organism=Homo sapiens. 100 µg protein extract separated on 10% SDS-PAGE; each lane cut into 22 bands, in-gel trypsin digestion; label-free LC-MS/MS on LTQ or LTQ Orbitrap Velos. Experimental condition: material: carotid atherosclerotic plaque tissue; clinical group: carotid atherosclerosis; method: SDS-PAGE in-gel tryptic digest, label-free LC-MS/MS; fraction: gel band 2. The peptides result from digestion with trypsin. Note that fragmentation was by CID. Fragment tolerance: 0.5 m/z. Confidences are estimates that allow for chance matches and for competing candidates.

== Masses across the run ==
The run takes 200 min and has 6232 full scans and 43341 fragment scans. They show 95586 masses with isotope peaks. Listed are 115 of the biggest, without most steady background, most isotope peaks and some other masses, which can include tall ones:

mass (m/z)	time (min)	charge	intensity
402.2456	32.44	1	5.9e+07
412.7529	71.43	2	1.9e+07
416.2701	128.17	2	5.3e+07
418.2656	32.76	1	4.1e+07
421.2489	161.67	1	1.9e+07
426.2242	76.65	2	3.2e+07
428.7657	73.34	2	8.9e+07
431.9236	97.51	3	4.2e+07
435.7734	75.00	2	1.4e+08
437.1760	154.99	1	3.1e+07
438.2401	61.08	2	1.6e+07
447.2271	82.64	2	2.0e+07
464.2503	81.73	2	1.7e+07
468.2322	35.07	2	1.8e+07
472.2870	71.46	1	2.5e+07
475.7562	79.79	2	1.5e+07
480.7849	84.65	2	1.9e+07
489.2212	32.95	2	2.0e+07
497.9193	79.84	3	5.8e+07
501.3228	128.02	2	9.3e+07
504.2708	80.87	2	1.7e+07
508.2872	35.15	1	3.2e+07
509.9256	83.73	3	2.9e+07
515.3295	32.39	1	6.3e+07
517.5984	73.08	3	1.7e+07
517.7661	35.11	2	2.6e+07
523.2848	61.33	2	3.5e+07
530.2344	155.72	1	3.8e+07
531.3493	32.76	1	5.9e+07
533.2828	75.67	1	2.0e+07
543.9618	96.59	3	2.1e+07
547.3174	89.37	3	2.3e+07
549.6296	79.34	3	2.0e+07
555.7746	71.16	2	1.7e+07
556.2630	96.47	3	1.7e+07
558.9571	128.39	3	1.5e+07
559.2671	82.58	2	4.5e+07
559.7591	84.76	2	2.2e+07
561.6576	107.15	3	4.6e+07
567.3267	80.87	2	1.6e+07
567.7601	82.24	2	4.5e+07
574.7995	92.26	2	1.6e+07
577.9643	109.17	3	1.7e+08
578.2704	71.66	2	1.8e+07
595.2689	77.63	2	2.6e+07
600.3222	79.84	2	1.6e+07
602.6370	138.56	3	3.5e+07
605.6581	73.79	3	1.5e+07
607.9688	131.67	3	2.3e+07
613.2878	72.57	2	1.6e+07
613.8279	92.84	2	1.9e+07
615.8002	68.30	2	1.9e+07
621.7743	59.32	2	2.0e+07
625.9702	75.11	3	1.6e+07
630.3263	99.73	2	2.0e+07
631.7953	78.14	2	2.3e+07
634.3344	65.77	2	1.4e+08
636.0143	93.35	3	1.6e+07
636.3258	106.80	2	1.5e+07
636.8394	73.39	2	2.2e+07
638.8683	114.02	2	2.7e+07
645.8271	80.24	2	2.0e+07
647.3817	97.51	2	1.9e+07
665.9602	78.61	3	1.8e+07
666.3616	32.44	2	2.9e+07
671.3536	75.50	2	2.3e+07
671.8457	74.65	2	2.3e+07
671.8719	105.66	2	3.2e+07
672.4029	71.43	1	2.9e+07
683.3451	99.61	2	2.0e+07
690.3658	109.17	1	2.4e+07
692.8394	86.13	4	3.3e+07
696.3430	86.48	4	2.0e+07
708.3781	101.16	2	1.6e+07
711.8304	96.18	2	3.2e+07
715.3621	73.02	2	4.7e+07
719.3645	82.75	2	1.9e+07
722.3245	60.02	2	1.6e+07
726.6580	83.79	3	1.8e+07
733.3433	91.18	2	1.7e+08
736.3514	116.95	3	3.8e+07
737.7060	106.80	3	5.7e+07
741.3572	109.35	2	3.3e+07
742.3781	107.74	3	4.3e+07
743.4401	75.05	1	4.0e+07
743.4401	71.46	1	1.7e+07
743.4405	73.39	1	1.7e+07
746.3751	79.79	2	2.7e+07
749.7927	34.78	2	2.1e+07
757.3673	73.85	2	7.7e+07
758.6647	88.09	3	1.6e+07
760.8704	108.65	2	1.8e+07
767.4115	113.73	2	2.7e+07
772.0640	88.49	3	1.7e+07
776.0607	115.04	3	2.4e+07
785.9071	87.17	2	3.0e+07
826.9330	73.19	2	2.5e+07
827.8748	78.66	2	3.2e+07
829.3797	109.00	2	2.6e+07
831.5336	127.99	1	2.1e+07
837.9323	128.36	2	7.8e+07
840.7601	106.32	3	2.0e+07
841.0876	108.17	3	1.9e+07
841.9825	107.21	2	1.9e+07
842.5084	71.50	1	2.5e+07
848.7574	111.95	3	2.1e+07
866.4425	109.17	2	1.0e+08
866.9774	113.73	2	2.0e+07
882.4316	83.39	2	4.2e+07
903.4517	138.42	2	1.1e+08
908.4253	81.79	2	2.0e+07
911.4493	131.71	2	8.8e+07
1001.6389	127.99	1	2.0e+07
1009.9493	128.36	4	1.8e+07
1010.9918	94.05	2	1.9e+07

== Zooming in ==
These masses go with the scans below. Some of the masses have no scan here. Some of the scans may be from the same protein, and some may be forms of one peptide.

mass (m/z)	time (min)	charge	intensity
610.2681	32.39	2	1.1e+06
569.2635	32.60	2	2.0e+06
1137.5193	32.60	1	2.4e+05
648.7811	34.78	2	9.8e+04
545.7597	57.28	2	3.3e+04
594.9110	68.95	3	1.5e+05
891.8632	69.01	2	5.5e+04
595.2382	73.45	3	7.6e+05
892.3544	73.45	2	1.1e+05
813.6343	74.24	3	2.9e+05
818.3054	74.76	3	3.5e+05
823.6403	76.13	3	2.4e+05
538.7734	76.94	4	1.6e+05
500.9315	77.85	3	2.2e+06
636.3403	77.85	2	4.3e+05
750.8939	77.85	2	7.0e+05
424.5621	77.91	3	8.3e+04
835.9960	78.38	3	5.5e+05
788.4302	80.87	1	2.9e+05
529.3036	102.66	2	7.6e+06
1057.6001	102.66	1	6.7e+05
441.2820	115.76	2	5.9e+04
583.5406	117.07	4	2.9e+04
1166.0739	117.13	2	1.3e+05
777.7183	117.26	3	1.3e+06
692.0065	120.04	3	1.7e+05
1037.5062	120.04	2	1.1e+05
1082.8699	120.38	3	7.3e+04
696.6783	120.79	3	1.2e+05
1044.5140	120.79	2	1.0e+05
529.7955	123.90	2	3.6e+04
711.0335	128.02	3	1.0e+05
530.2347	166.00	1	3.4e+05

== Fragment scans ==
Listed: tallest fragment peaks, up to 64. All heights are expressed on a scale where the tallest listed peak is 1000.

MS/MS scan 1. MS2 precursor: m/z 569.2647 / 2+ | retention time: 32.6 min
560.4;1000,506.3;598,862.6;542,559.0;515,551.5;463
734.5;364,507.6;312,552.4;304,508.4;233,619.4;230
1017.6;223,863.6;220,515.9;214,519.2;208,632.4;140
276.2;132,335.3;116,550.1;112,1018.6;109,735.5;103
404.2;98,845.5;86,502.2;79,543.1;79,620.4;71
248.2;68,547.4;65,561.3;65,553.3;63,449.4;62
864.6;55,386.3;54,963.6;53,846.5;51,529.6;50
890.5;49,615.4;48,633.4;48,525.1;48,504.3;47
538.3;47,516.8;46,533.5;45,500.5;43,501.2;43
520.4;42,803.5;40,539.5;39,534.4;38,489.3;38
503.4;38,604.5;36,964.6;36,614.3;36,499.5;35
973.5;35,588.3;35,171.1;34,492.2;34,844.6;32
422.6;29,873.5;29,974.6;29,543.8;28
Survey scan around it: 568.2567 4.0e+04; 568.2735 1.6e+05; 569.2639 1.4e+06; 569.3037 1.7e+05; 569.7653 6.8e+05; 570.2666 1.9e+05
Fragment ions:
m/z 335.3: y3
m/z 449.4: y4
m/z 506.3: y5
m/z 619.4: y6
m/z 734.5: y7
m/z 862.6: y8
m/z 963.6: y9
m/z 276.2: b2
m/z 404.2: b3
m/z 519.2: b4
m/z 632.4: b5
m/z 803.5: b7
m/z 890.5: b8
m/z 489.3: y5-NH3
m/z 844.6: y8-H2O
m/z 845.5: y8-NH3
m/z 386.3: b3-H2O
m/z 502.2: b4-NH3
m/z 614.3: b5-H2O
m/z 615.4: b5-NH3
m/z 873.5: b8-NH3
m/z 973.5: b9-H2O
m/z 560.4: precursor-H2O++
m/z 520.4: b4 iso1
m/z 620.4: y6 iso1
m/z 633.4: b5 iso1
m/z 735.5: y7 iso1
m/z 846.5: y8-NH3 iso1
m/z 863.6: y8 iso1
m/z 964.6: y9 iso1
Possible sequences:
1. C(pam)TQDLGNSTK | very likely
Protein: Talin-1 (TLN1, Q9Y490)

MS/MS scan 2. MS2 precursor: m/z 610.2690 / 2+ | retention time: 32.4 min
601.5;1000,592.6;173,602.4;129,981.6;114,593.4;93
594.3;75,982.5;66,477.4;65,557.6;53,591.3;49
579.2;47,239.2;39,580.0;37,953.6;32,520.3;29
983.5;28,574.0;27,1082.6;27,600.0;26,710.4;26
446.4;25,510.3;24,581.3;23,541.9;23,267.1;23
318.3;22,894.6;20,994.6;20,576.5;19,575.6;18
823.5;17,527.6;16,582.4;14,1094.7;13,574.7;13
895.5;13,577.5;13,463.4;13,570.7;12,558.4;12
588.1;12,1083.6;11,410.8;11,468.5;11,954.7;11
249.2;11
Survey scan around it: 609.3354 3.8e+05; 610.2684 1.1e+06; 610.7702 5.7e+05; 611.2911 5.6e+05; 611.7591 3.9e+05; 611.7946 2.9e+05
Fragment ions:
m/z 710.4: y5
m/z 894.6: y7
m/z 981.6: y8
m/z 1082.6: y9
m/z 541.9: y9++
m/z 239.2: b2
m/z 510.3: b5
m/z 601.5: precursor-H2O++
m/z 895.5: y7 iso1
m/z 982.5: y8 iso1
m/z 1083.6: y9 iso1
Possible sequences:
1. HTSALC(cam)NSC(pam)R | toss-up
Protein: Talin-1 (TLN1, Q9Y490), if the peptide is right

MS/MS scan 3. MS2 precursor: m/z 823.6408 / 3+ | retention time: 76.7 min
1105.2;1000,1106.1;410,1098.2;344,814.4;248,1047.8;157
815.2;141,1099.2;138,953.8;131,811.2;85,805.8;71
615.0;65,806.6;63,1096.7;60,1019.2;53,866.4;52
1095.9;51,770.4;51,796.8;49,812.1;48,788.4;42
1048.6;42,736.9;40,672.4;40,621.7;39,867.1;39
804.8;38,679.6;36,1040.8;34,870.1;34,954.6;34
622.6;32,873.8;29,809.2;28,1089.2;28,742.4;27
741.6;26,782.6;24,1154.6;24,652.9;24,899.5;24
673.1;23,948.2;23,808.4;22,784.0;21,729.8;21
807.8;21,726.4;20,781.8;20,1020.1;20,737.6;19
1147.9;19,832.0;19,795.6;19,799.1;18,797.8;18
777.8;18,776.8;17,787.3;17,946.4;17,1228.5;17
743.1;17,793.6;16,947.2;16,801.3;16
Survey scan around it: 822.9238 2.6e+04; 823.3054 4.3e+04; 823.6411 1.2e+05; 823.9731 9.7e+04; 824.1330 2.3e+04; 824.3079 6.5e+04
Fragment ions:
m/z 615.0: y10++
m/z 672.4: y11++
m/z 729.8: y12++
m/z 1105.2: y18++
Possible sequences:
1. C(cam)VNGM(ox)C(cam)VC(pam)DDGYTGEDC(cam)RDR | likely
Protein: Tenascin (TNC, P24821), if the peptide is right

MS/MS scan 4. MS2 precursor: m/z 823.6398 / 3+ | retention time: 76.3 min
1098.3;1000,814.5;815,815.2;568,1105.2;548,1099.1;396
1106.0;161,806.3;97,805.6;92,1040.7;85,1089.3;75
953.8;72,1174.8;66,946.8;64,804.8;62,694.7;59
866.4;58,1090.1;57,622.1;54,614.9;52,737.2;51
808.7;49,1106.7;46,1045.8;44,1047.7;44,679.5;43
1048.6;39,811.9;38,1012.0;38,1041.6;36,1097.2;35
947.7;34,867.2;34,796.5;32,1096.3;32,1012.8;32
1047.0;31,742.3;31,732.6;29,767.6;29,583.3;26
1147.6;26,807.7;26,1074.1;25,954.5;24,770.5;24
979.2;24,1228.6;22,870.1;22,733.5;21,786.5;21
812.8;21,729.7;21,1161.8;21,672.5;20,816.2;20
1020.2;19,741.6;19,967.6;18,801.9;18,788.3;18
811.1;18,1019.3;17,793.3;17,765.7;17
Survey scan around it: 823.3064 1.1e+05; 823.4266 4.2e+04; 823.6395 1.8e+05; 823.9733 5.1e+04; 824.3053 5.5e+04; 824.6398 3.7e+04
Fragment ions:
m/z 1228.6: y10
m/z 614.9: y10++
m/z 1105.2: y18++
Possible sequences:
1. C(cam)VNGM(ox)C(cam)VC(pam)DDGYTGEDC(cam)RDR | toss-up
Protein: Tenascin (TNC, P24821), if the peptide is right

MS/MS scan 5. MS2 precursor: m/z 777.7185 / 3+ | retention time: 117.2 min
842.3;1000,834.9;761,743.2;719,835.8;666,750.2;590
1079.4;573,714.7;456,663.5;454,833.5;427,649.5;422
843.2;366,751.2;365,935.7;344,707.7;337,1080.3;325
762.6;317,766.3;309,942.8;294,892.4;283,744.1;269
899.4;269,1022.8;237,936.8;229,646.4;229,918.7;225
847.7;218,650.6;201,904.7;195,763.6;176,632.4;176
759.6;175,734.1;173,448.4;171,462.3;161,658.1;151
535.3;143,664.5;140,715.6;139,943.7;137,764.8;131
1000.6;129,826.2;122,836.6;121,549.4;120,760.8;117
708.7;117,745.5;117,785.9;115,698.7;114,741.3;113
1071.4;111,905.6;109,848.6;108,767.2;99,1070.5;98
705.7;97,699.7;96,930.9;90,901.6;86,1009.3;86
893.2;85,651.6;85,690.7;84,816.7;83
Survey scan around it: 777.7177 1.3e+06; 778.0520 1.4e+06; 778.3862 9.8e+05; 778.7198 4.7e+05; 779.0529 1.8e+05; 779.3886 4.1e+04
Fragment ions: -
Possible sequences: unknown

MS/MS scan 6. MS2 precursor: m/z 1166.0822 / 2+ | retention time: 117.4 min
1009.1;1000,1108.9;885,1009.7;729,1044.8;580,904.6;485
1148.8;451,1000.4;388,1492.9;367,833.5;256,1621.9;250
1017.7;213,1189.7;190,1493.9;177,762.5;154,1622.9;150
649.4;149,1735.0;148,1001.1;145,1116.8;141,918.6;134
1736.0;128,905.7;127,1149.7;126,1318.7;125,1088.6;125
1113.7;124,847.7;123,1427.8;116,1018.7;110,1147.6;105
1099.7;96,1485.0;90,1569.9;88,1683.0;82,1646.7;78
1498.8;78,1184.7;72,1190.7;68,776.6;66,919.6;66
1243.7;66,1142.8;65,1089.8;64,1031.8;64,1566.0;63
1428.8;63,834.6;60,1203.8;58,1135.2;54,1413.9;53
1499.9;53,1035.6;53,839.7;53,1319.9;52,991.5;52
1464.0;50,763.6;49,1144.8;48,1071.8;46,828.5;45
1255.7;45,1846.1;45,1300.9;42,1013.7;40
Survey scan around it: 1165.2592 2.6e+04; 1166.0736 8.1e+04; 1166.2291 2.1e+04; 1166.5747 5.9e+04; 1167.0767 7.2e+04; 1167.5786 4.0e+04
Fragment ions:
m/z 649.4: y5
m/z 762.5: y6
m/z 833.5: y7
m/z 904.6: y8
m/z 1017.7: y9
m/z 1088.6: y10
m/z 1189.7: y11
m/z 1318.7: y12
m/z 1492.9: y13
m/z 1621.9: y14
m/z 1735.0: y15
m/z 1009.1: y18++
m/z 1044.8: y19++
m/z 1108.9: y20++
m/z 839.7: b8
m/z 1013.7: b9
m/z 1142.8: b10
m/z 1243.7: b11
m/z 1427.8: b13
m/z 1498.8: b14
m/z 1569.9: b15
m/z 1683.0: b16
m/z 1071.8: y10-NH3
m/z 1300.9: y12-H2O
m/z 1846.1: y16-NH3
m/z 1035.6: y19-H2O++
m/z 1099.7: y20-H2O++
m/z 763.6: y6 iso1
m/z 834.6: y7 iso1
m/z 905.7: y8 iso1
m/z 1018.7: y9 iso1
m/z 1089.8: y10 iso1
m/z 1190.7: y11 iso1
m/z 1319.9: y12 iso1
m/z 1428.8: b13 iso1
m/z 1493.9: y13 iso1
m/z 1499.9: b14 iso1
m/z 1622.9: y14 iso1
m/z 1736.0: y15 iso1
Possible sequences:
1. DKAPGQLEC(pam)ETAIAALNSC(cam)LR | very likely
Protein: Talin-1 (TLN1, Q9Y490)

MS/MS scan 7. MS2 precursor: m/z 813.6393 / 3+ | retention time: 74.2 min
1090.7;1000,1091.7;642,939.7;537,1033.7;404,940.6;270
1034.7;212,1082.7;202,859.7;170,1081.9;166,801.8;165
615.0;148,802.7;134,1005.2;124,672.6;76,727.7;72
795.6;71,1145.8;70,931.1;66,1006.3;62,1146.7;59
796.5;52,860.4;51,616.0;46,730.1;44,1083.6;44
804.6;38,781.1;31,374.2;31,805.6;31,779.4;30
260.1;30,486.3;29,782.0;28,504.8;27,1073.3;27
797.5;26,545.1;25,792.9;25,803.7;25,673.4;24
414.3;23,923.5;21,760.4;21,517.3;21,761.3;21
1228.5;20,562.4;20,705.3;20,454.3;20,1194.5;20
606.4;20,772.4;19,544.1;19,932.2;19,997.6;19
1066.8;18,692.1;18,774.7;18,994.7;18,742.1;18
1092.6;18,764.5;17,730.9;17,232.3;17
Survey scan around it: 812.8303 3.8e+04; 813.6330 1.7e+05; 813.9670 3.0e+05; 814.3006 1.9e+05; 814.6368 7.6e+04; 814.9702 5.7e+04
Fragment ions:
m/z 454.3: y7++
m/z 504.8: y8++
m/z 1228.5: y10
m/z 615.0: y10++
m/z 672.6: y11++
m/z 730.1: y12++
m/z 939.7: y15++
m/z 1005.2: y16++
m/z 1033.7: y17++
m/z 1090.7: y18++
m/z 260.1: b2
m/z 374.2: b3
m/z 562.4: b5
m/z 859.7: y14++ or b15++
m/z 1081.9: y18-NH3++ or y18-H2O++
Possible sequences:
1. C(cam)VNGMC(cam)VC(cam)DDGYTGEDC(cam)RDR | very likely
Protein: Tenascin (TNC, P24821)

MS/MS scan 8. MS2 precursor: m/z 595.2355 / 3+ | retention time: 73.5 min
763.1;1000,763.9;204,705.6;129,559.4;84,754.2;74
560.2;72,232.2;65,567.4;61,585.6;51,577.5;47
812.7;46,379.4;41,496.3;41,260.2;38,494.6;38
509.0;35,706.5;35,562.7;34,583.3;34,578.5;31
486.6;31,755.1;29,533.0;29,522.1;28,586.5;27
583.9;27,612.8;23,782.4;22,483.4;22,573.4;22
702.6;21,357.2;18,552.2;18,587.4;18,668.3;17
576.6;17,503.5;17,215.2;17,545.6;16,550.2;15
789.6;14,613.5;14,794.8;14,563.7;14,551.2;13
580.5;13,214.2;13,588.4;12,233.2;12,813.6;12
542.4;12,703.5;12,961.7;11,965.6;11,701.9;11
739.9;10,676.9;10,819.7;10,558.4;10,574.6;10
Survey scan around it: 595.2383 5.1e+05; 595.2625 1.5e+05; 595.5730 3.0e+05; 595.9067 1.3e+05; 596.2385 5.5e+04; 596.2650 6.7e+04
Fragment ions:
m/z 483.4: y8++
m/z 533.0: y9++
m/z 612.8: y10++
m/z 705.6: y12++
m/z 763.1: y13++
m/z 260.2: b2
m/z 232.2: a2
Possible sequences:
1. C(cam)VN(deam)GQC(cam)VC(cam)HEGFMGK | very likely
2. C(cam)VNGQ(deam)C(cam)VC(cam)HEGFMGK | long shot
Too few site-determining ions to place the modification firmly.
Protein: Tenascin (TNC, P24821)

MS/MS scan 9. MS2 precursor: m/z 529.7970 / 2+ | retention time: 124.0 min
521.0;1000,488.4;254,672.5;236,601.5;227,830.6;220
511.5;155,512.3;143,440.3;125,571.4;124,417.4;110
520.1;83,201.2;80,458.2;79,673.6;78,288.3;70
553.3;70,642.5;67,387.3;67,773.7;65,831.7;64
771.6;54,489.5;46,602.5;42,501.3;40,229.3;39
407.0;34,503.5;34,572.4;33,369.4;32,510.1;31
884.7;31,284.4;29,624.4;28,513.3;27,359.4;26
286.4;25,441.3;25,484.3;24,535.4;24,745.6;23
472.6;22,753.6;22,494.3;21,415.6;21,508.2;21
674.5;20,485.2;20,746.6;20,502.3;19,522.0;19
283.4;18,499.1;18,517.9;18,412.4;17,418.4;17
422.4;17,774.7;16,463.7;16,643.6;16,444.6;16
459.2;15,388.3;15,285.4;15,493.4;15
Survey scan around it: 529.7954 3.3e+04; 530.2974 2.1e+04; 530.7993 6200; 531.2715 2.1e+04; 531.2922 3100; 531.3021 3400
Fragment ions:
m/z 288.3: y2
m/z 417.4: y3
m/z 488.4: y4
m/z 601.5: y5
m/z 672.5: y6
m/z 773.7: y7
m/z 830.6: y8
m/z 472.6: y9++
m/z 229.3: b2
m/z 286.4: b3
m/z 387.3: b4
m/z 571.4: b6
m/z 642.5: b7
m/z 771.6: b8
m/z 884.7: b9
m/z 369.4: b4-H2O
m/z 440.3: b5-H2O
m/z 553.3: b6-H2O
m/z 624.4: b7-H2O
m/z 753.6: b8-H2O
m/z 201.2: a2
m/z 359.4: a4
m/z 521.0: precursor-H2O++
m/z 388.3: b4 iso1
m/z 418.4: y3 iso1
m/z 489.5: y4 iso1
m/z 572.4: b6 iso1
m/z 602.5: y5 iso1
m/z 643.6: b7 iso1
m/z 673.6: y6 iso1
m/z 774.7: y7 iso1
m/z 831.7: y8 iso1
Possible sequences:
1. N(deam)LGTALAELR | near certain
Protein: Talin-1 (TLN1, Q9Y490)

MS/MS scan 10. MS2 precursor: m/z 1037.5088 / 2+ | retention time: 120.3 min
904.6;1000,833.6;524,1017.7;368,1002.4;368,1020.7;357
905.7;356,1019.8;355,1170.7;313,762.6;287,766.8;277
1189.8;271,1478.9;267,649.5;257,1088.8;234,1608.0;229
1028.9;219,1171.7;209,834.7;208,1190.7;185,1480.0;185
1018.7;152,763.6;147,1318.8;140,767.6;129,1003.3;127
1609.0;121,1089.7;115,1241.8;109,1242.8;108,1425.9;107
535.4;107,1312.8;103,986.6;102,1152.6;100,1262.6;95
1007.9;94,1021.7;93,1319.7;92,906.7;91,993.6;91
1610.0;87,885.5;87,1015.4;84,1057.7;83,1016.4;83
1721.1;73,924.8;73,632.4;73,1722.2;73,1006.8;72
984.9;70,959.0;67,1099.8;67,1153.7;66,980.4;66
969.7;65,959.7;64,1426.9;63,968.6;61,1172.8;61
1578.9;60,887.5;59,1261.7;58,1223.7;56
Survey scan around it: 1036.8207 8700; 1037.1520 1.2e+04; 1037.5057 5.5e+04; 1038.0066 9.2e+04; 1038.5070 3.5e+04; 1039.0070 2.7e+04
Compared with scan 6, this peptide measures about 257.15 Da lighter. Shared peaks include scan 6's y5, y6, y7, y8, y9, y10, y11 and y12. Moved by the same mass: scan 6's b10 to 885.5 (b8 here), b11 to 986.6 (b9 here), b13 to 1170.7 (b11 here), b14 to 1241.8 (b12 here), b15 to 1312.8 (b13 here).
Fragment ions:
m/z 535.4: y4
m/z 649.5: y5
m/z 762.6: y6
m/z 833.6: y7
m/z 904.6: y8
m/z 1017.7: y9
m/z 1088.8: y10
m/z 1189.8: y11
m/z 1318.8: y12
m/z 1478.9: y13
m/z 1608.0: y14
m/z 1721.1: y15
m/z 1002.4: y18++
m/z 885.5: b8
m/z 986.6: b9
m/z 1057.7: b10
m/z 1170.7: b11
m/z 1241.8: b12
m/z 1312.8: b13
m/z 1425.9: b14
m/z 632.4: y5-NH3
m/z 887.5: y8-NH3
m/z 968.6: b9-H2O
m/z 1152.6: b11-H2O
m/z 1223.7: b12-H2O
m/z 1028.9: precursor-H2O++
m/z 763.6: y6 iso1
m/z 834.7: y7 iso1
m/z 905.7: y8 iso1
m/z 1018.7: y9 iso1
m/z 1089.7: y10 iso1
m/z 1171.7: b11 iso1
m/z 1190.7: y11 iso1
m/z 1319.7: y12 iso1
m/z 1426.9: b14 iso1
m/z 1480.0: y13 iso1
m/z 1609.0: y14 iso1
m/z 1722.2: y15 iso1
Possible sequences:
1. APGQLEC(cam)ETAIAALNSC(cam)LR | near certain
Protein: Talin-1 (TLN1, Q9Y490)

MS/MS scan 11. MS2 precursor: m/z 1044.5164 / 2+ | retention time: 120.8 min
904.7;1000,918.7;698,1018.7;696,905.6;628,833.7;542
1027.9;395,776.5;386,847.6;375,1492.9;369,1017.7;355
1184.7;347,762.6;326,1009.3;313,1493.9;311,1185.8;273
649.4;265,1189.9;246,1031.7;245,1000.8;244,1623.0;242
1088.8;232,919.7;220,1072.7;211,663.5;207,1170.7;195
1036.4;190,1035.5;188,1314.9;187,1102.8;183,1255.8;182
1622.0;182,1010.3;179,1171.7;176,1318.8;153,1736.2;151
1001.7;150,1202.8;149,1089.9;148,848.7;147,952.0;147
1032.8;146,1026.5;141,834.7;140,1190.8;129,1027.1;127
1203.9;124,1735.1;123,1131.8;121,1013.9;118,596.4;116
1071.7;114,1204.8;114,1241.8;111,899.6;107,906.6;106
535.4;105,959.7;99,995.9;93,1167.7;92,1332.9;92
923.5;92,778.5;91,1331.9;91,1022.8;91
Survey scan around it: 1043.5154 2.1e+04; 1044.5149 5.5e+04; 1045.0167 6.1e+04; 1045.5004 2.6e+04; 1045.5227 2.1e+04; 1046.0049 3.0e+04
Compared with scan 10, this peptide measures about 14.02 Da heavier. The peaks in common include that scan's y5, y6, y7, y8, y9, y10, y11 and y12. Shifted by that mass: that scan's b8 to 899.6, b11 to 1184.7, b12 to 1255.8, y13 to 1492.9, y14 to 1622.0.
Fragment ions:
m/z 535.4: y4
m/z 649.4: y5
m/z 762.6: y6
m/z 833.7: y7
m/z 904.7: y8
m/z 1017.7: y9
m/z 1088.8: y10
m/z 1189.9: y11
m/z 1318.8: y12
m/z 1492.9: y13
m/z 1622.0: y14
m/z 1735.1: y15
m/z 1009.3: y18++
m/z 596.4: b6
m/z 899.6: b8
m/z 1184.7: b11
m/z 1255.8: b12
m/z 1167.7: b11-NH3
m/z 1623.0: b16-H2O
m/z 1071.7: y10-NH3 or b10
m/z 834.7: y7 iso1
m/z 905.6: y8 iso1
m/z 1089.9: y10 iso1
m/z 1185.8: b11 iso1
m/z 1190.8: y11 iso1
m/z 1493.9: y13 iso1
m/z 1736.2: y15 iso1
Possible sequences:
1. APGQLEC(pam)ETAIAALNSC(cam)LR | very likely
Protein: Talin-1 (TLN1, Q9Y490)

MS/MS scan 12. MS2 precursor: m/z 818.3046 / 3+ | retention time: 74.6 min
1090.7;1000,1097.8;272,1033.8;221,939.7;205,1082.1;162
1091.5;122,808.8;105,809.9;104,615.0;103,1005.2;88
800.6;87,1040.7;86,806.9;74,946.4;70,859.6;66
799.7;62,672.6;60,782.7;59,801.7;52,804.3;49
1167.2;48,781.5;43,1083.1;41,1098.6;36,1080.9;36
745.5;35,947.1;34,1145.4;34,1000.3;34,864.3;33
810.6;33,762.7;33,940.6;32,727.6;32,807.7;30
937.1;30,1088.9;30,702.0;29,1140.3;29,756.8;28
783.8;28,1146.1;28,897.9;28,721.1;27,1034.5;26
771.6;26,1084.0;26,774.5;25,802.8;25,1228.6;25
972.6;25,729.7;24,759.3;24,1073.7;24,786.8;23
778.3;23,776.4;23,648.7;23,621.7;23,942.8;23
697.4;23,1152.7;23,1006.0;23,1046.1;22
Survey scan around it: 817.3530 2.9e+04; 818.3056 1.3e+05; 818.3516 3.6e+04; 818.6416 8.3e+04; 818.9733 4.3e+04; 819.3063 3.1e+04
Relative to scan 7, this peptide measures about 14.00 Da heavier. Recurring here: that scan's y10, y10++, y15++, y16++, y17++ and y18++.
Fragment ions:
m/z 1228.6: y10
m/z 615.0: y10++
m/z 939.7: y15++
m/z 1005.2: y16++
m/z 1033.8: y17++
m/z 1090.7: y18++
Possible sequences:
1. C(pam)VNGMC(cam)VC(cam)DDGYTGEDC(cam)RDR | likely
Protein: Tenascin (TNC, P24821), if the peptide is right

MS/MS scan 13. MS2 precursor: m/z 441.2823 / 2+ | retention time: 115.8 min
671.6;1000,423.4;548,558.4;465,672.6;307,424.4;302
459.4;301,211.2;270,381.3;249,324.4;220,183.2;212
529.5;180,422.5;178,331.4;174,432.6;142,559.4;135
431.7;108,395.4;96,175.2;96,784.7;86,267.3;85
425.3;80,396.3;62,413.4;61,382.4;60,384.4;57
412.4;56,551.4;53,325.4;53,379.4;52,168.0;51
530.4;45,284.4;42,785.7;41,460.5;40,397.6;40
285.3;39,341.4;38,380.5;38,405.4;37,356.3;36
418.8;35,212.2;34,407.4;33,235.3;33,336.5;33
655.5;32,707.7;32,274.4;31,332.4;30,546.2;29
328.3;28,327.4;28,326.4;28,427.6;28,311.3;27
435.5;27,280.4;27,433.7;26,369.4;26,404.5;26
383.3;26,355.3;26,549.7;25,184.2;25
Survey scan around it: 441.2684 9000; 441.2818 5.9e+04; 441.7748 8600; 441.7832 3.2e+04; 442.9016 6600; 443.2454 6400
Fragment ions:
m/z 175.2: y1
m/z 274.4: y2
m/z 331.4: y3
m/z 459.4: y4
m/z 558.4: y5
m/z 671.6: y6
m/z 784.7: y7
m/z 211.2: b2
m/z 324.4: b3
m/z 423.4: b4
m/z 551.4: b5
m/z 707.7: b7
m/z 405.4: b4-H2O
m/z 183.2: a2
m/z 395.4: a4
m/z 432.6: precursor-H2O++
m/z 460.5: y4 iso1
m/z 559.4: y5 iso1
m/z 672.6: y6 iso1
m/z 785.7: y7 iso1
Possible sequences:
1. PLLVQGVR | near certain
Protein: Talin-1 (TLN1, Q9Y490)

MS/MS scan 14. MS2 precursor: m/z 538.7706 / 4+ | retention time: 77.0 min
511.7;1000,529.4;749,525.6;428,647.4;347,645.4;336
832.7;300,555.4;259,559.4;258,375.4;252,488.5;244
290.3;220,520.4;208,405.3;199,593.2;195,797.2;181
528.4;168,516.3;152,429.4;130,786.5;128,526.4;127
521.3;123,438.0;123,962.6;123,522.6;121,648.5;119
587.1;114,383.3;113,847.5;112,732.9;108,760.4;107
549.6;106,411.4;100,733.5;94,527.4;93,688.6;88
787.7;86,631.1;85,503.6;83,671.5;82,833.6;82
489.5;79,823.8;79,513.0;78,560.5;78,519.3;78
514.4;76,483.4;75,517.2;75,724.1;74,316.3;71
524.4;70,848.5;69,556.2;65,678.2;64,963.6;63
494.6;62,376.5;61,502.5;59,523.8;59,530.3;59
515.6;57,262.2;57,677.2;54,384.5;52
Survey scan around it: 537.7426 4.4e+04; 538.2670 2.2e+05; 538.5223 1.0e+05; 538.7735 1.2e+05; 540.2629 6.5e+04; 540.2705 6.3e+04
Fragment ions:
m/z 262.2: y2
m/z 375.4: y3
m/z 488.5: y4
m/z 559.4: y5
m/z 847.5: y15++
m/z 732.9: b13++
m/z 797.2: b14++
m/z 832.7: b15++
m/z 593.2: b16+++
m/z 688.6: b12-H2O++
m/z 376.5: y3 iso1
m/z 489.5: y4 iso1
m/z 560.5: y5 iso1
Possible sequences:
1. EAEKLESEHPDQAQAILSR as its M+1 isotope | toss-up
2. EAEKLESEHPDQAQ(deam)AILSR | long shot
3. EAEKLESEHPDQ(deam)AQAILSR | long shot
Protein: Spectrin beta chain, non-erythrocytic 1 (SPTBN1, Q01082)

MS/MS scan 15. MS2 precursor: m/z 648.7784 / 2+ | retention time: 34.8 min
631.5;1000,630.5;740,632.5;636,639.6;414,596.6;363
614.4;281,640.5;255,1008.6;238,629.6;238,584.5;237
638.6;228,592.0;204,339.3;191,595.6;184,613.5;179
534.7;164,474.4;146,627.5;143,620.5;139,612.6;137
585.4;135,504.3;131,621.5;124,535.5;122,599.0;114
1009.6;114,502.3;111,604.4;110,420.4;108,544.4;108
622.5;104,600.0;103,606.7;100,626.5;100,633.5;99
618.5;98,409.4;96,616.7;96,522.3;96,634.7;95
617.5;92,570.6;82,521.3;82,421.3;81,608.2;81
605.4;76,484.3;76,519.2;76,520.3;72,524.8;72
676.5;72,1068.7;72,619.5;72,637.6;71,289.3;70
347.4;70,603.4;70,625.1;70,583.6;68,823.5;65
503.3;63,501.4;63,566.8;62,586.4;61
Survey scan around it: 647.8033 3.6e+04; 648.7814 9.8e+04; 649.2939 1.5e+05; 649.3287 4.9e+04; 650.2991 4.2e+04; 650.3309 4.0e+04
Fragment ions:
m/z 347.4: y3
m/z 676.5: y6
m/z 823.5: y7
m/z 1008.6: y9
m/z 592.0: y10++
m/z 289.3: b2
m/z 474.4: b4
m/z 603.4: b5-H2O
m/z 604.4: b5-NH3
m/z 639.6: precursor-H2O++
m/z 1009.6: y9 iso1
Possible sequences:
1. NC(pam)GQM(ox)SEIEAK | very likely
Protein: Talin-1 (TLN1, Q9Y490)

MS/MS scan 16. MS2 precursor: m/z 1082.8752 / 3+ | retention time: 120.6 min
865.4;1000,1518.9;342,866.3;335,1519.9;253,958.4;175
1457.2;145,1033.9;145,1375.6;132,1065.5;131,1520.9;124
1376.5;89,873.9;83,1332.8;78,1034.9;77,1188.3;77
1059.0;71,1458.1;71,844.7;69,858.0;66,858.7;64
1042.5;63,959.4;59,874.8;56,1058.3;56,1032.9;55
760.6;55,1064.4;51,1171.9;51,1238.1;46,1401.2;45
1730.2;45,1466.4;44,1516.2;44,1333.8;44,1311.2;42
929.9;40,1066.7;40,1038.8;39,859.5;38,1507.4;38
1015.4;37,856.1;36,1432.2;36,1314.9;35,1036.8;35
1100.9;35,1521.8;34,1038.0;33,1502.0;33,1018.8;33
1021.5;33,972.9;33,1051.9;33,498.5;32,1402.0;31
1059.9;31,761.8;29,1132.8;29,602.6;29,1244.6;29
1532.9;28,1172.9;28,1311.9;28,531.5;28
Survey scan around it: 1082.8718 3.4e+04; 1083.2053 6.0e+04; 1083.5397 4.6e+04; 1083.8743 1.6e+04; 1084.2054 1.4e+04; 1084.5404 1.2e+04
Fragment ions:
m/z 531.5: y5
m/z 602.6: y6
m/z 760.6: y8
m/z 873.9: y9
m/z 972.9: y10
m/z 1100.9: y11
m/z 1171.9: y12
m/z 865.4: y17++
m/z 929.9: y18++
m/z 958.4: y19++
m/z 1058.3: y21++
m/z 1238.1: y24++
m/z 1375.6: y26++
m/z 1432.2: y27++
m/z 498.5: b5
m/z 844.7: b8
m/z 1132.8: b10
m/z 1332.8: b12
m/z 1518.9: b14
m/z 1038.8: b19++
m/z 874.8: y9 iso1
m/z 1172.9: y12 iso1
m/z 1333.8: b12 iso1
m/z 1519.9: b14 iso1
Possible sequences:
1. ANQAIQM(ox)AC(cam)QSLGEPGC(pam)TQAQVLSAATIVAK | likely
Protein: Talin-1 (TLN1, Q9Y490), if the peptide is right

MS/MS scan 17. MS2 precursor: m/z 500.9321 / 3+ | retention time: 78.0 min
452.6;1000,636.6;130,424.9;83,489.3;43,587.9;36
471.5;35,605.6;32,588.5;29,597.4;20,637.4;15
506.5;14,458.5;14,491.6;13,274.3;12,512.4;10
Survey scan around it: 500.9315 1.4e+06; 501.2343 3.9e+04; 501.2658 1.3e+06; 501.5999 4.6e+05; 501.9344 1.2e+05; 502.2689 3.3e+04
Fragment ions:
m/z 587.9: y10++
m/z 636.6: y11++
m/z 424.9: y11+++
m/z 452.6: b9++
Possible sequences:
1. AGTPYTVTLHGEVR | very likely
Protein: Tenascin (TNC, P24821)

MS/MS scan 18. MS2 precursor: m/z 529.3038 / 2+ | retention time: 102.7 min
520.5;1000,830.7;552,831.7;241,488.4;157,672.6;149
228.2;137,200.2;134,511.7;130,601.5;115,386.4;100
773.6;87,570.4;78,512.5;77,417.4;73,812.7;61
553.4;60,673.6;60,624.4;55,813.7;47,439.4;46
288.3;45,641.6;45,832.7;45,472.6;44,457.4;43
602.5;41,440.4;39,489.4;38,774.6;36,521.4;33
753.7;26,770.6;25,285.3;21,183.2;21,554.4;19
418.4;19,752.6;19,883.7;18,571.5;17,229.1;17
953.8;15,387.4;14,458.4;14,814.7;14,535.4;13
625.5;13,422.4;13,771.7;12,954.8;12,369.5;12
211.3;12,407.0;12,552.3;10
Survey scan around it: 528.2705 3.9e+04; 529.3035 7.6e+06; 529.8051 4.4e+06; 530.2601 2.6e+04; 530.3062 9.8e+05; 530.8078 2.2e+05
Compared with scan 9, the neutral mass is about 0.99 Da lighter. Shared peaks include scan 9's y2, y3, y4, y5, y6, y7, y8 and y9++.
Fragment ions:
m/z 288.3: y2
m/z 417.4: y3
m/z 488.4: y4
m/z 601.5: y5
m/z 672.6: y6
m/z 773.6: y7
m/z 830.7: y8
m/z 472.6: y9++
m/z 228.2: b2
m/z 285.3: b3
m/z 386.4: b4
m/z 457.4: b5
m/z 570.4: b6
m/z 641.6: b7
m/z 770.6: b8
m/z 812.7: y8-H2O
m/z 439.4: b5-H2O
m/z 553.4: b6-NH3
m/z 624.4: b7-NH3
m/z 200.2: a2
m/z 520.5: precursor-H2O++
m/z 387.4: b4 iso1
m/z 418.4: y3 iso1
m/z 458.4: b5 iso1
m/z 489.4: y4 iso1
m/z 554.4: b6-NH3 iso1
m/z 571.5: b6 iso1
m/z 602.5: y5 iso1
m/z 625.5: b7-NH3 iso1
m/z 673.6: y6 iso1
m/z 771.7: b8 iso1
m/z 774.6: y7 iso1
m/z 831.7: y8 iso1
Possible sequences:
1. NLGTALAELR | near certain
Protein: Talin-1 (TLN1, Q9Y490)

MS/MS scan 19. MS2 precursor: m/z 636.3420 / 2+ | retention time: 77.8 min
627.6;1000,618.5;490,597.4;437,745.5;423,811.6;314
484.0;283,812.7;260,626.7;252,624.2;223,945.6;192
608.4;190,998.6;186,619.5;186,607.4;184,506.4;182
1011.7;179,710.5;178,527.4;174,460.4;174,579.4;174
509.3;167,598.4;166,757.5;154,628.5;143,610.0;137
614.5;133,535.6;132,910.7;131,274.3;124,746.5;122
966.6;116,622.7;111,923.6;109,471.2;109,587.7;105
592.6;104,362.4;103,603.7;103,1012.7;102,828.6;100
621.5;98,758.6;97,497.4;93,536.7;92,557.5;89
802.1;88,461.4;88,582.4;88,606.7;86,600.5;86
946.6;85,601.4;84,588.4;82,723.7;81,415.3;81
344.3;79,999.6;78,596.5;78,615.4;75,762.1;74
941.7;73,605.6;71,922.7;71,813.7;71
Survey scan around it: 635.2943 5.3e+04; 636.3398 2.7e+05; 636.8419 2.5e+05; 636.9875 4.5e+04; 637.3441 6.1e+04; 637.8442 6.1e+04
Fragment ions:
m/z 274.3: y2
m/z 460.4: y4
m/z 597.4: y5
m/z 710.5: y6
m/z 811.6: y7
m/z 910.7: y8
m/z 1011.7: y9
m/z 506.4: y9++
m/z 362.4: b3
m/z 461.4: b4
m/z 998.6: b9
m/z 344.3: b3-H2O
m/z 627.6: precursor-H2O++
m/z 598.4: y5 iso1
m/z 999.6: b9 iso1
m/z 1012.7: y9 iso1
Possible sequences:
1. PYTVTLHGEVR | near certain
Protein: Tenascin (TNC, P24821)

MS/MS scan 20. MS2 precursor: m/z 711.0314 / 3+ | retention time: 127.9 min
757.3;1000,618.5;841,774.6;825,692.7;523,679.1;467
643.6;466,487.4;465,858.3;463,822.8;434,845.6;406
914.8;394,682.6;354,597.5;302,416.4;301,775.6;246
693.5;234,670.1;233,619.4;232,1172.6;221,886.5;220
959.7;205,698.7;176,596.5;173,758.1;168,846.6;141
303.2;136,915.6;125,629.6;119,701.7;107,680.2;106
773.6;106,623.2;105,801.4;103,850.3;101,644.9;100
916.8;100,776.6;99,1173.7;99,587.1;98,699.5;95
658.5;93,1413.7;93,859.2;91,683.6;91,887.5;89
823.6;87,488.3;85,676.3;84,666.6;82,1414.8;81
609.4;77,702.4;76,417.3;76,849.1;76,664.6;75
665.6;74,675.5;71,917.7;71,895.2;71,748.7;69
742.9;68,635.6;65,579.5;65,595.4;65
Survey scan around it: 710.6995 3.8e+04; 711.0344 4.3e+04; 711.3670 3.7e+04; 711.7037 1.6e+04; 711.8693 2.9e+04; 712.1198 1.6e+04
Fragment ions:
m/z 303.2: y2
m/z 416.4: y3
m/z 487.4: y4
m/z 618.5: y5
m/z 774.6: y7
m/z 845.6: y8
m/z 801.4: y15++
m/z 658.5: b6
m/z 886.5: b8
m/z 679.1: b13++
m/z 757.3: b15++
m/z 822.8: b16++
m/z 858.3: b17++
m/z 914.8: b18++
m/z 748.7: b15-H2O++
m/z 417.3: y3 iso1
m/z 488.3: y4 iso1
m/z 619.4: y5 iso1
m/z 775.6: y7 iso1
m/z 846.6: y8 iso1
m/z 887.5: b8 iso1
Possible sequences:
1. VIESTQDLGN(deam)DLAGVMALQR | very likely
Protein: Spectrin beta chain, non-erythrocytic 1 (SPTBN1, Q01082)

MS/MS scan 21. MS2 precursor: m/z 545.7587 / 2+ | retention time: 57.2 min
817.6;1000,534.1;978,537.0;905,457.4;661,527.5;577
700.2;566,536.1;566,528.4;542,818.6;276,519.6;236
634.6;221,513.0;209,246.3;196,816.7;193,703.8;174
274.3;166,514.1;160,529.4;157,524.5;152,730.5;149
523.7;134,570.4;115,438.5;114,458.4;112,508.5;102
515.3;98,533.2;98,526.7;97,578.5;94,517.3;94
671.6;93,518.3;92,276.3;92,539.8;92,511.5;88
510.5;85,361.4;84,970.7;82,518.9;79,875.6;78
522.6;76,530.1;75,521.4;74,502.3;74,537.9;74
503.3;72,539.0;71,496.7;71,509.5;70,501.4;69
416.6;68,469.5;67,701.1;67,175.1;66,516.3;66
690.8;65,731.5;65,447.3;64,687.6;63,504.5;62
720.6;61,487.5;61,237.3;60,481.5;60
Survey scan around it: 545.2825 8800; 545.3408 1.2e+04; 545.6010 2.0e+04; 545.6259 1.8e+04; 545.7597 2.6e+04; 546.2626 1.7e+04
Fragment ions:
m/z 175.1: y1
m/z 457.4: y4
m/z 570.4: y5
m/z 730.5: y6
m/z 817.6: y7
m/z 274.3: b2
m/z 361.4: b3
m/z 521.4: b4
m/z 246.3: a2
m/z 537.0: precursor-H2O++
m/z 458.4: y4 iso1
m/z 818.6: y7 iso1
Possible sequences:
1. C(pam)VSC(cam)LPGQR | likely
Protein: Talin-1 (TLN1, Q9Y490), if the peptide is right

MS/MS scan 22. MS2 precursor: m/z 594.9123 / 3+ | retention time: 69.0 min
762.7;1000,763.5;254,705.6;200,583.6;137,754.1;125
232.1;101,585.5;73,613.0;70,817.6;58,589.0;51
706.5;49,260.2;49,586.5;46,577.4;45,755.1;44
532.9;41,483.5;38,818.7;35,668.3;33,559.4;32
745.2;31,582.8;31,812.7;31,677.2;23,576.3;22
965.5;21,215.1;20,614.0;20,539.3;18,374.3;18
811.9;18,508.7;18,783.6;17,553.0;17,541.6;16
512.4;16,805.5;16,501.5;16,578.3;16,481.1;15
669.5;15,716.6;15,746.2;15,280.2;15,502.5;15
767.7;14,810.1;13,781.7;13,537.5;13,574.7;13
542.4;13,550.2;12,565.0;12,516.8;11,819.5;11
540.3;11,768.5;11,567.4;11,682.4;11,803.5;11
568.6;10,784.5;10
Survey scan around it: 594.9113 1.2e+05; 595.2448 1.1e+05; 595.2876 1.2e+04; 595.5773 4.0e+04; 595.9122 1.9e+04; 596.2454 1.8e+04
Relative to scan 8, the neutral mass is about 0.97 Da lighter. Recurring here: scan 8's b2, y8++, y9++, y10++, y12++ and y13++.
Fragment ions:
m/z 965.5: y8
m/z 483.5: y8++
m/z 532.9: y9++
m/z 613.0: y10++
m/z 677.2: y11++
m/z 705.6: y12++
m/z 762.7: y13++
m/z 260.2: b2
m/z 559.4: b5
m/z 232.1: a2
Possible sequences:
1. C(cam)VNGQC(cam)VC(cam)HEGFMGK | near certain
Protein: Tenascin (TNC, P24821)

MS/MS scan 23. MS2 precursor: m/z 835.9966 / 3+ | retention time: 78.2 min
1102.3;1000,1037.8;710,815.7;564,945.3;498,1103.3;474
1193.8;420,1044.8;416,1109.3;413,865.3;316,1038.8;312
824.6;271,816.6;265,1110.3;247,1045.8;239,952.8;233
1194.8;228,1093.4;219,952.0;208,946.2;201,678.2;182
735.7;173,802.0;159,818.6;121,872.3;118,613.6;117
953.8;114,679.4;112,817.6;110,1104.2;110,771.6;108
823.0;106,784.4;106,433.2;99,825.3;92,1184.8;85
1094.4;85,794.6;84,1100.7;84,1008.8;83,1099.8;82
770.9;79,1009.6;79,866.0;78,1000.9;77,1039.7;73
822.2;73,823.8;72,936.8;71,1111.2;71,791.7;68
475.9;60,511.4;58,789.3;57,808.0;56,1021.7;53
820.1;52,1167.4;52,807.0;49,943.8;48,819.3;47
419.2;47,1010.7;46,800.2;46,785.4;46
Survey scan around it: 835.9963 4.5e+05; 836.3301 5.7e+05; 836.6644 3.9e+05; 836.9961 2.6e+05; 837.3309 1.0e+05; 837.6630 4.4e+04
Fragment ions:
m/z 794.6: y6
m/z 475.9: y8++
m/z 511.4: y9++
m/z 613.6: y11++
m/z 678.2: y12++
m/z 735.7: y13++
m/z 815.7: y14++
m/z 865.3: y15++
m/z 945.3: y16++
m/z 1008.8: y17++
m/z 1109.3: y19++
m/z 433.2: b3
m/z 1102.3: b19++
m/z 1093.4: b19-H2O++
m/z 1037.8: b18++ or y18++
Possible sequences:
1. C(cam)EE(me)GQC(cam)VC(cam)DEGFAGVDC(cam)SEKR | toss-up
2. C(cam)E(me)EGQC(cam)VC(cam)DEGFAGVDC(cam)SEKR | long shot
3. C(cam)EEGQC(cam)VC(cam)D(me)EGFAGVDC(cam)SEKR | long shot
Too few site-determining ions to place the modification firmly.
Protein: Tenascin (TNC, P24821), if the peptide is right

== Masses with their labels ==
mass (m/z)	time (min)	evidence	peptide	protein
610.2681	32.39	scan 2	HTSALC(cam)NSC(pam)R (uncertain)	TLN1, if the peptide is right
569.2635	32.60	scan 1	C(pam)TQDLGNSTK	TLN1
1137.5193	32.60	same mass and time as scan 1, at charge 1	C(pam)TQDLGNSTK	TLN1
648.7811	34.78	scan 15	NC(pam)GQM(ox)SEIEAK	TLN1
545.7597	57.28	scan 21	C(pam)VSC(cam)LPGQR (uncertain)	TLN1, if the peptide is right
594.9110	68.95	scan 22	C(cam)VNGQC(cam)VC(cam)HEGFMGK	TNC
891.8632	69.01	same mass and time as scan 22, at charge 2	C(cam)VNGQC(cam)VC(cam)HEGFMGK	TNC
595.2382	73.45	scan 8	C(cam)VN(deam)GQC(cam)VC(cam)HEGFMGK (site uncertain)	TNC
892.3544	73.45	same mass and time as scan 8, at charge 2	C(cam)VN(deam)GQC(cam)VC(cam)HEGFMGK (site uncertain)	TNC
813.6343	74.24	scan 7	C(cam)VNGMC(cam)VC(cam)DDGYTGEDC(cam)RDR	TNC
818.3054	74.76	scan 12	C(pam)VNGMC(cam)VC(cam)DDGYTGEDC(cam)RDR (uncertain)	TNC, if the peptide is right
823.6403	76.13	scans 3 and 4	C(cam)VNGM(ox)C(cam)VC(pam)DDGYTGEDC(cam)RDR (uncertain)	TNC, if the peptide is right
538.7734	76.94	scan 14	EAEKLESEHPDQAQAILSR as its M+1 isotope (modification uncertain)	SPTBN1
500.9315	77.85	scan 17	AGTPYTVTLHGEVR	TNC
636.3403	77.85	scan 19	PYTVTLHGEVR	TNC
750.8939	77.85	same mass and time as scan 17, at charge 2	AGTPYTVTLHGEVR	TNC
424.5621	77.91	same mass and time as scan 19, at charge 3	PYTVTLHGEVR	TNC
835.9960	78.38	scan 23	C(cam)EE(me)GQC(cam)VC(cam)DEGFAGVDC(cam)SEKR (only a guess)	TNC, if the peptide is right
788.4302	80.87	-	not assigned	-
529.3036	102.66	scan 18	NLGTALAELR	TLN1
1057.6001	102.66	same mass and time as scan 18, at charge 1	NLGTALAELR	TLN1
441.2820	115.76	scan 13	PLLVQGVR	TLN1
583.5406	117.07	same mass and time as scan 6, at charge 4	DKAPGQLEC(pam)ETAIAALNSC(cam)LR	TLN1
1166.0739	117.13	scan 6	DKAPGQLEC(pam)ETAIAALNSC(cam)LR	TLN1
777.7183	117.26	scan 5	not assigned	-
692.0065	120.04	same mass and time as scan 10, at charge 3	APGQLEC(cam)ETAIAALNSC(cam)LR	TLN1
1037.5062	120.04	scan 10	APGQLEC(cam)ETAIAALNSC(cam)LR	TLN1
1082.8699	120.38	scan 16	ANQAIQM(ox)AC(cam)QSLGEPGC(pam)TQAQVLSAATIVAK (uncertain)	TLN1, if the peptide is right
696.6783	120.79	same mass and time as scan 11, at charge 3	APGQLEC(pam)ETAIAALNSC(cam)LR	TLN1
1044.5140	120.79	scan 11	APGQLEC(pam)ETAIAALNSC(cam)LR	TLN1
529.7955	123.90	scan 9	N(deam)LGTALAELR	TLN1
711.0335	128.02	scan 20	VIESTQDLGN(deam)DLAGVMALQR	SPTBN1
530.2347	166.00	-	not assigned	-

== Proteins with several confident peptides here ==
- Scans 1, 6, 9, 10, 11, 13, 15 and 18: 6 peptides of Talin-1 (TLN1, Q9Y490). These scans cover residues 285-295, 964-971, 1026-1035, 1087-1096 and 1653-1673 of its 2541 residues. Scans 2, 16 and 21 may belong here too.
- Scans 7, 8, 17, 19 and 22: 4 peptides of Tenascin (TNC, P24821). These scans cover residues 480-499, 542-556 and 1318-1331 of its 2201 residues. Scans 3, 4, 12 and 23 may belong here too.
- Scans 14 and 20: 2 peptides of Spectrin beta chain, non-erythrocytic 1 (SPTBN1, Q01082). These scans cover residues 977-996 and 1018-1036 of its 2364 residues.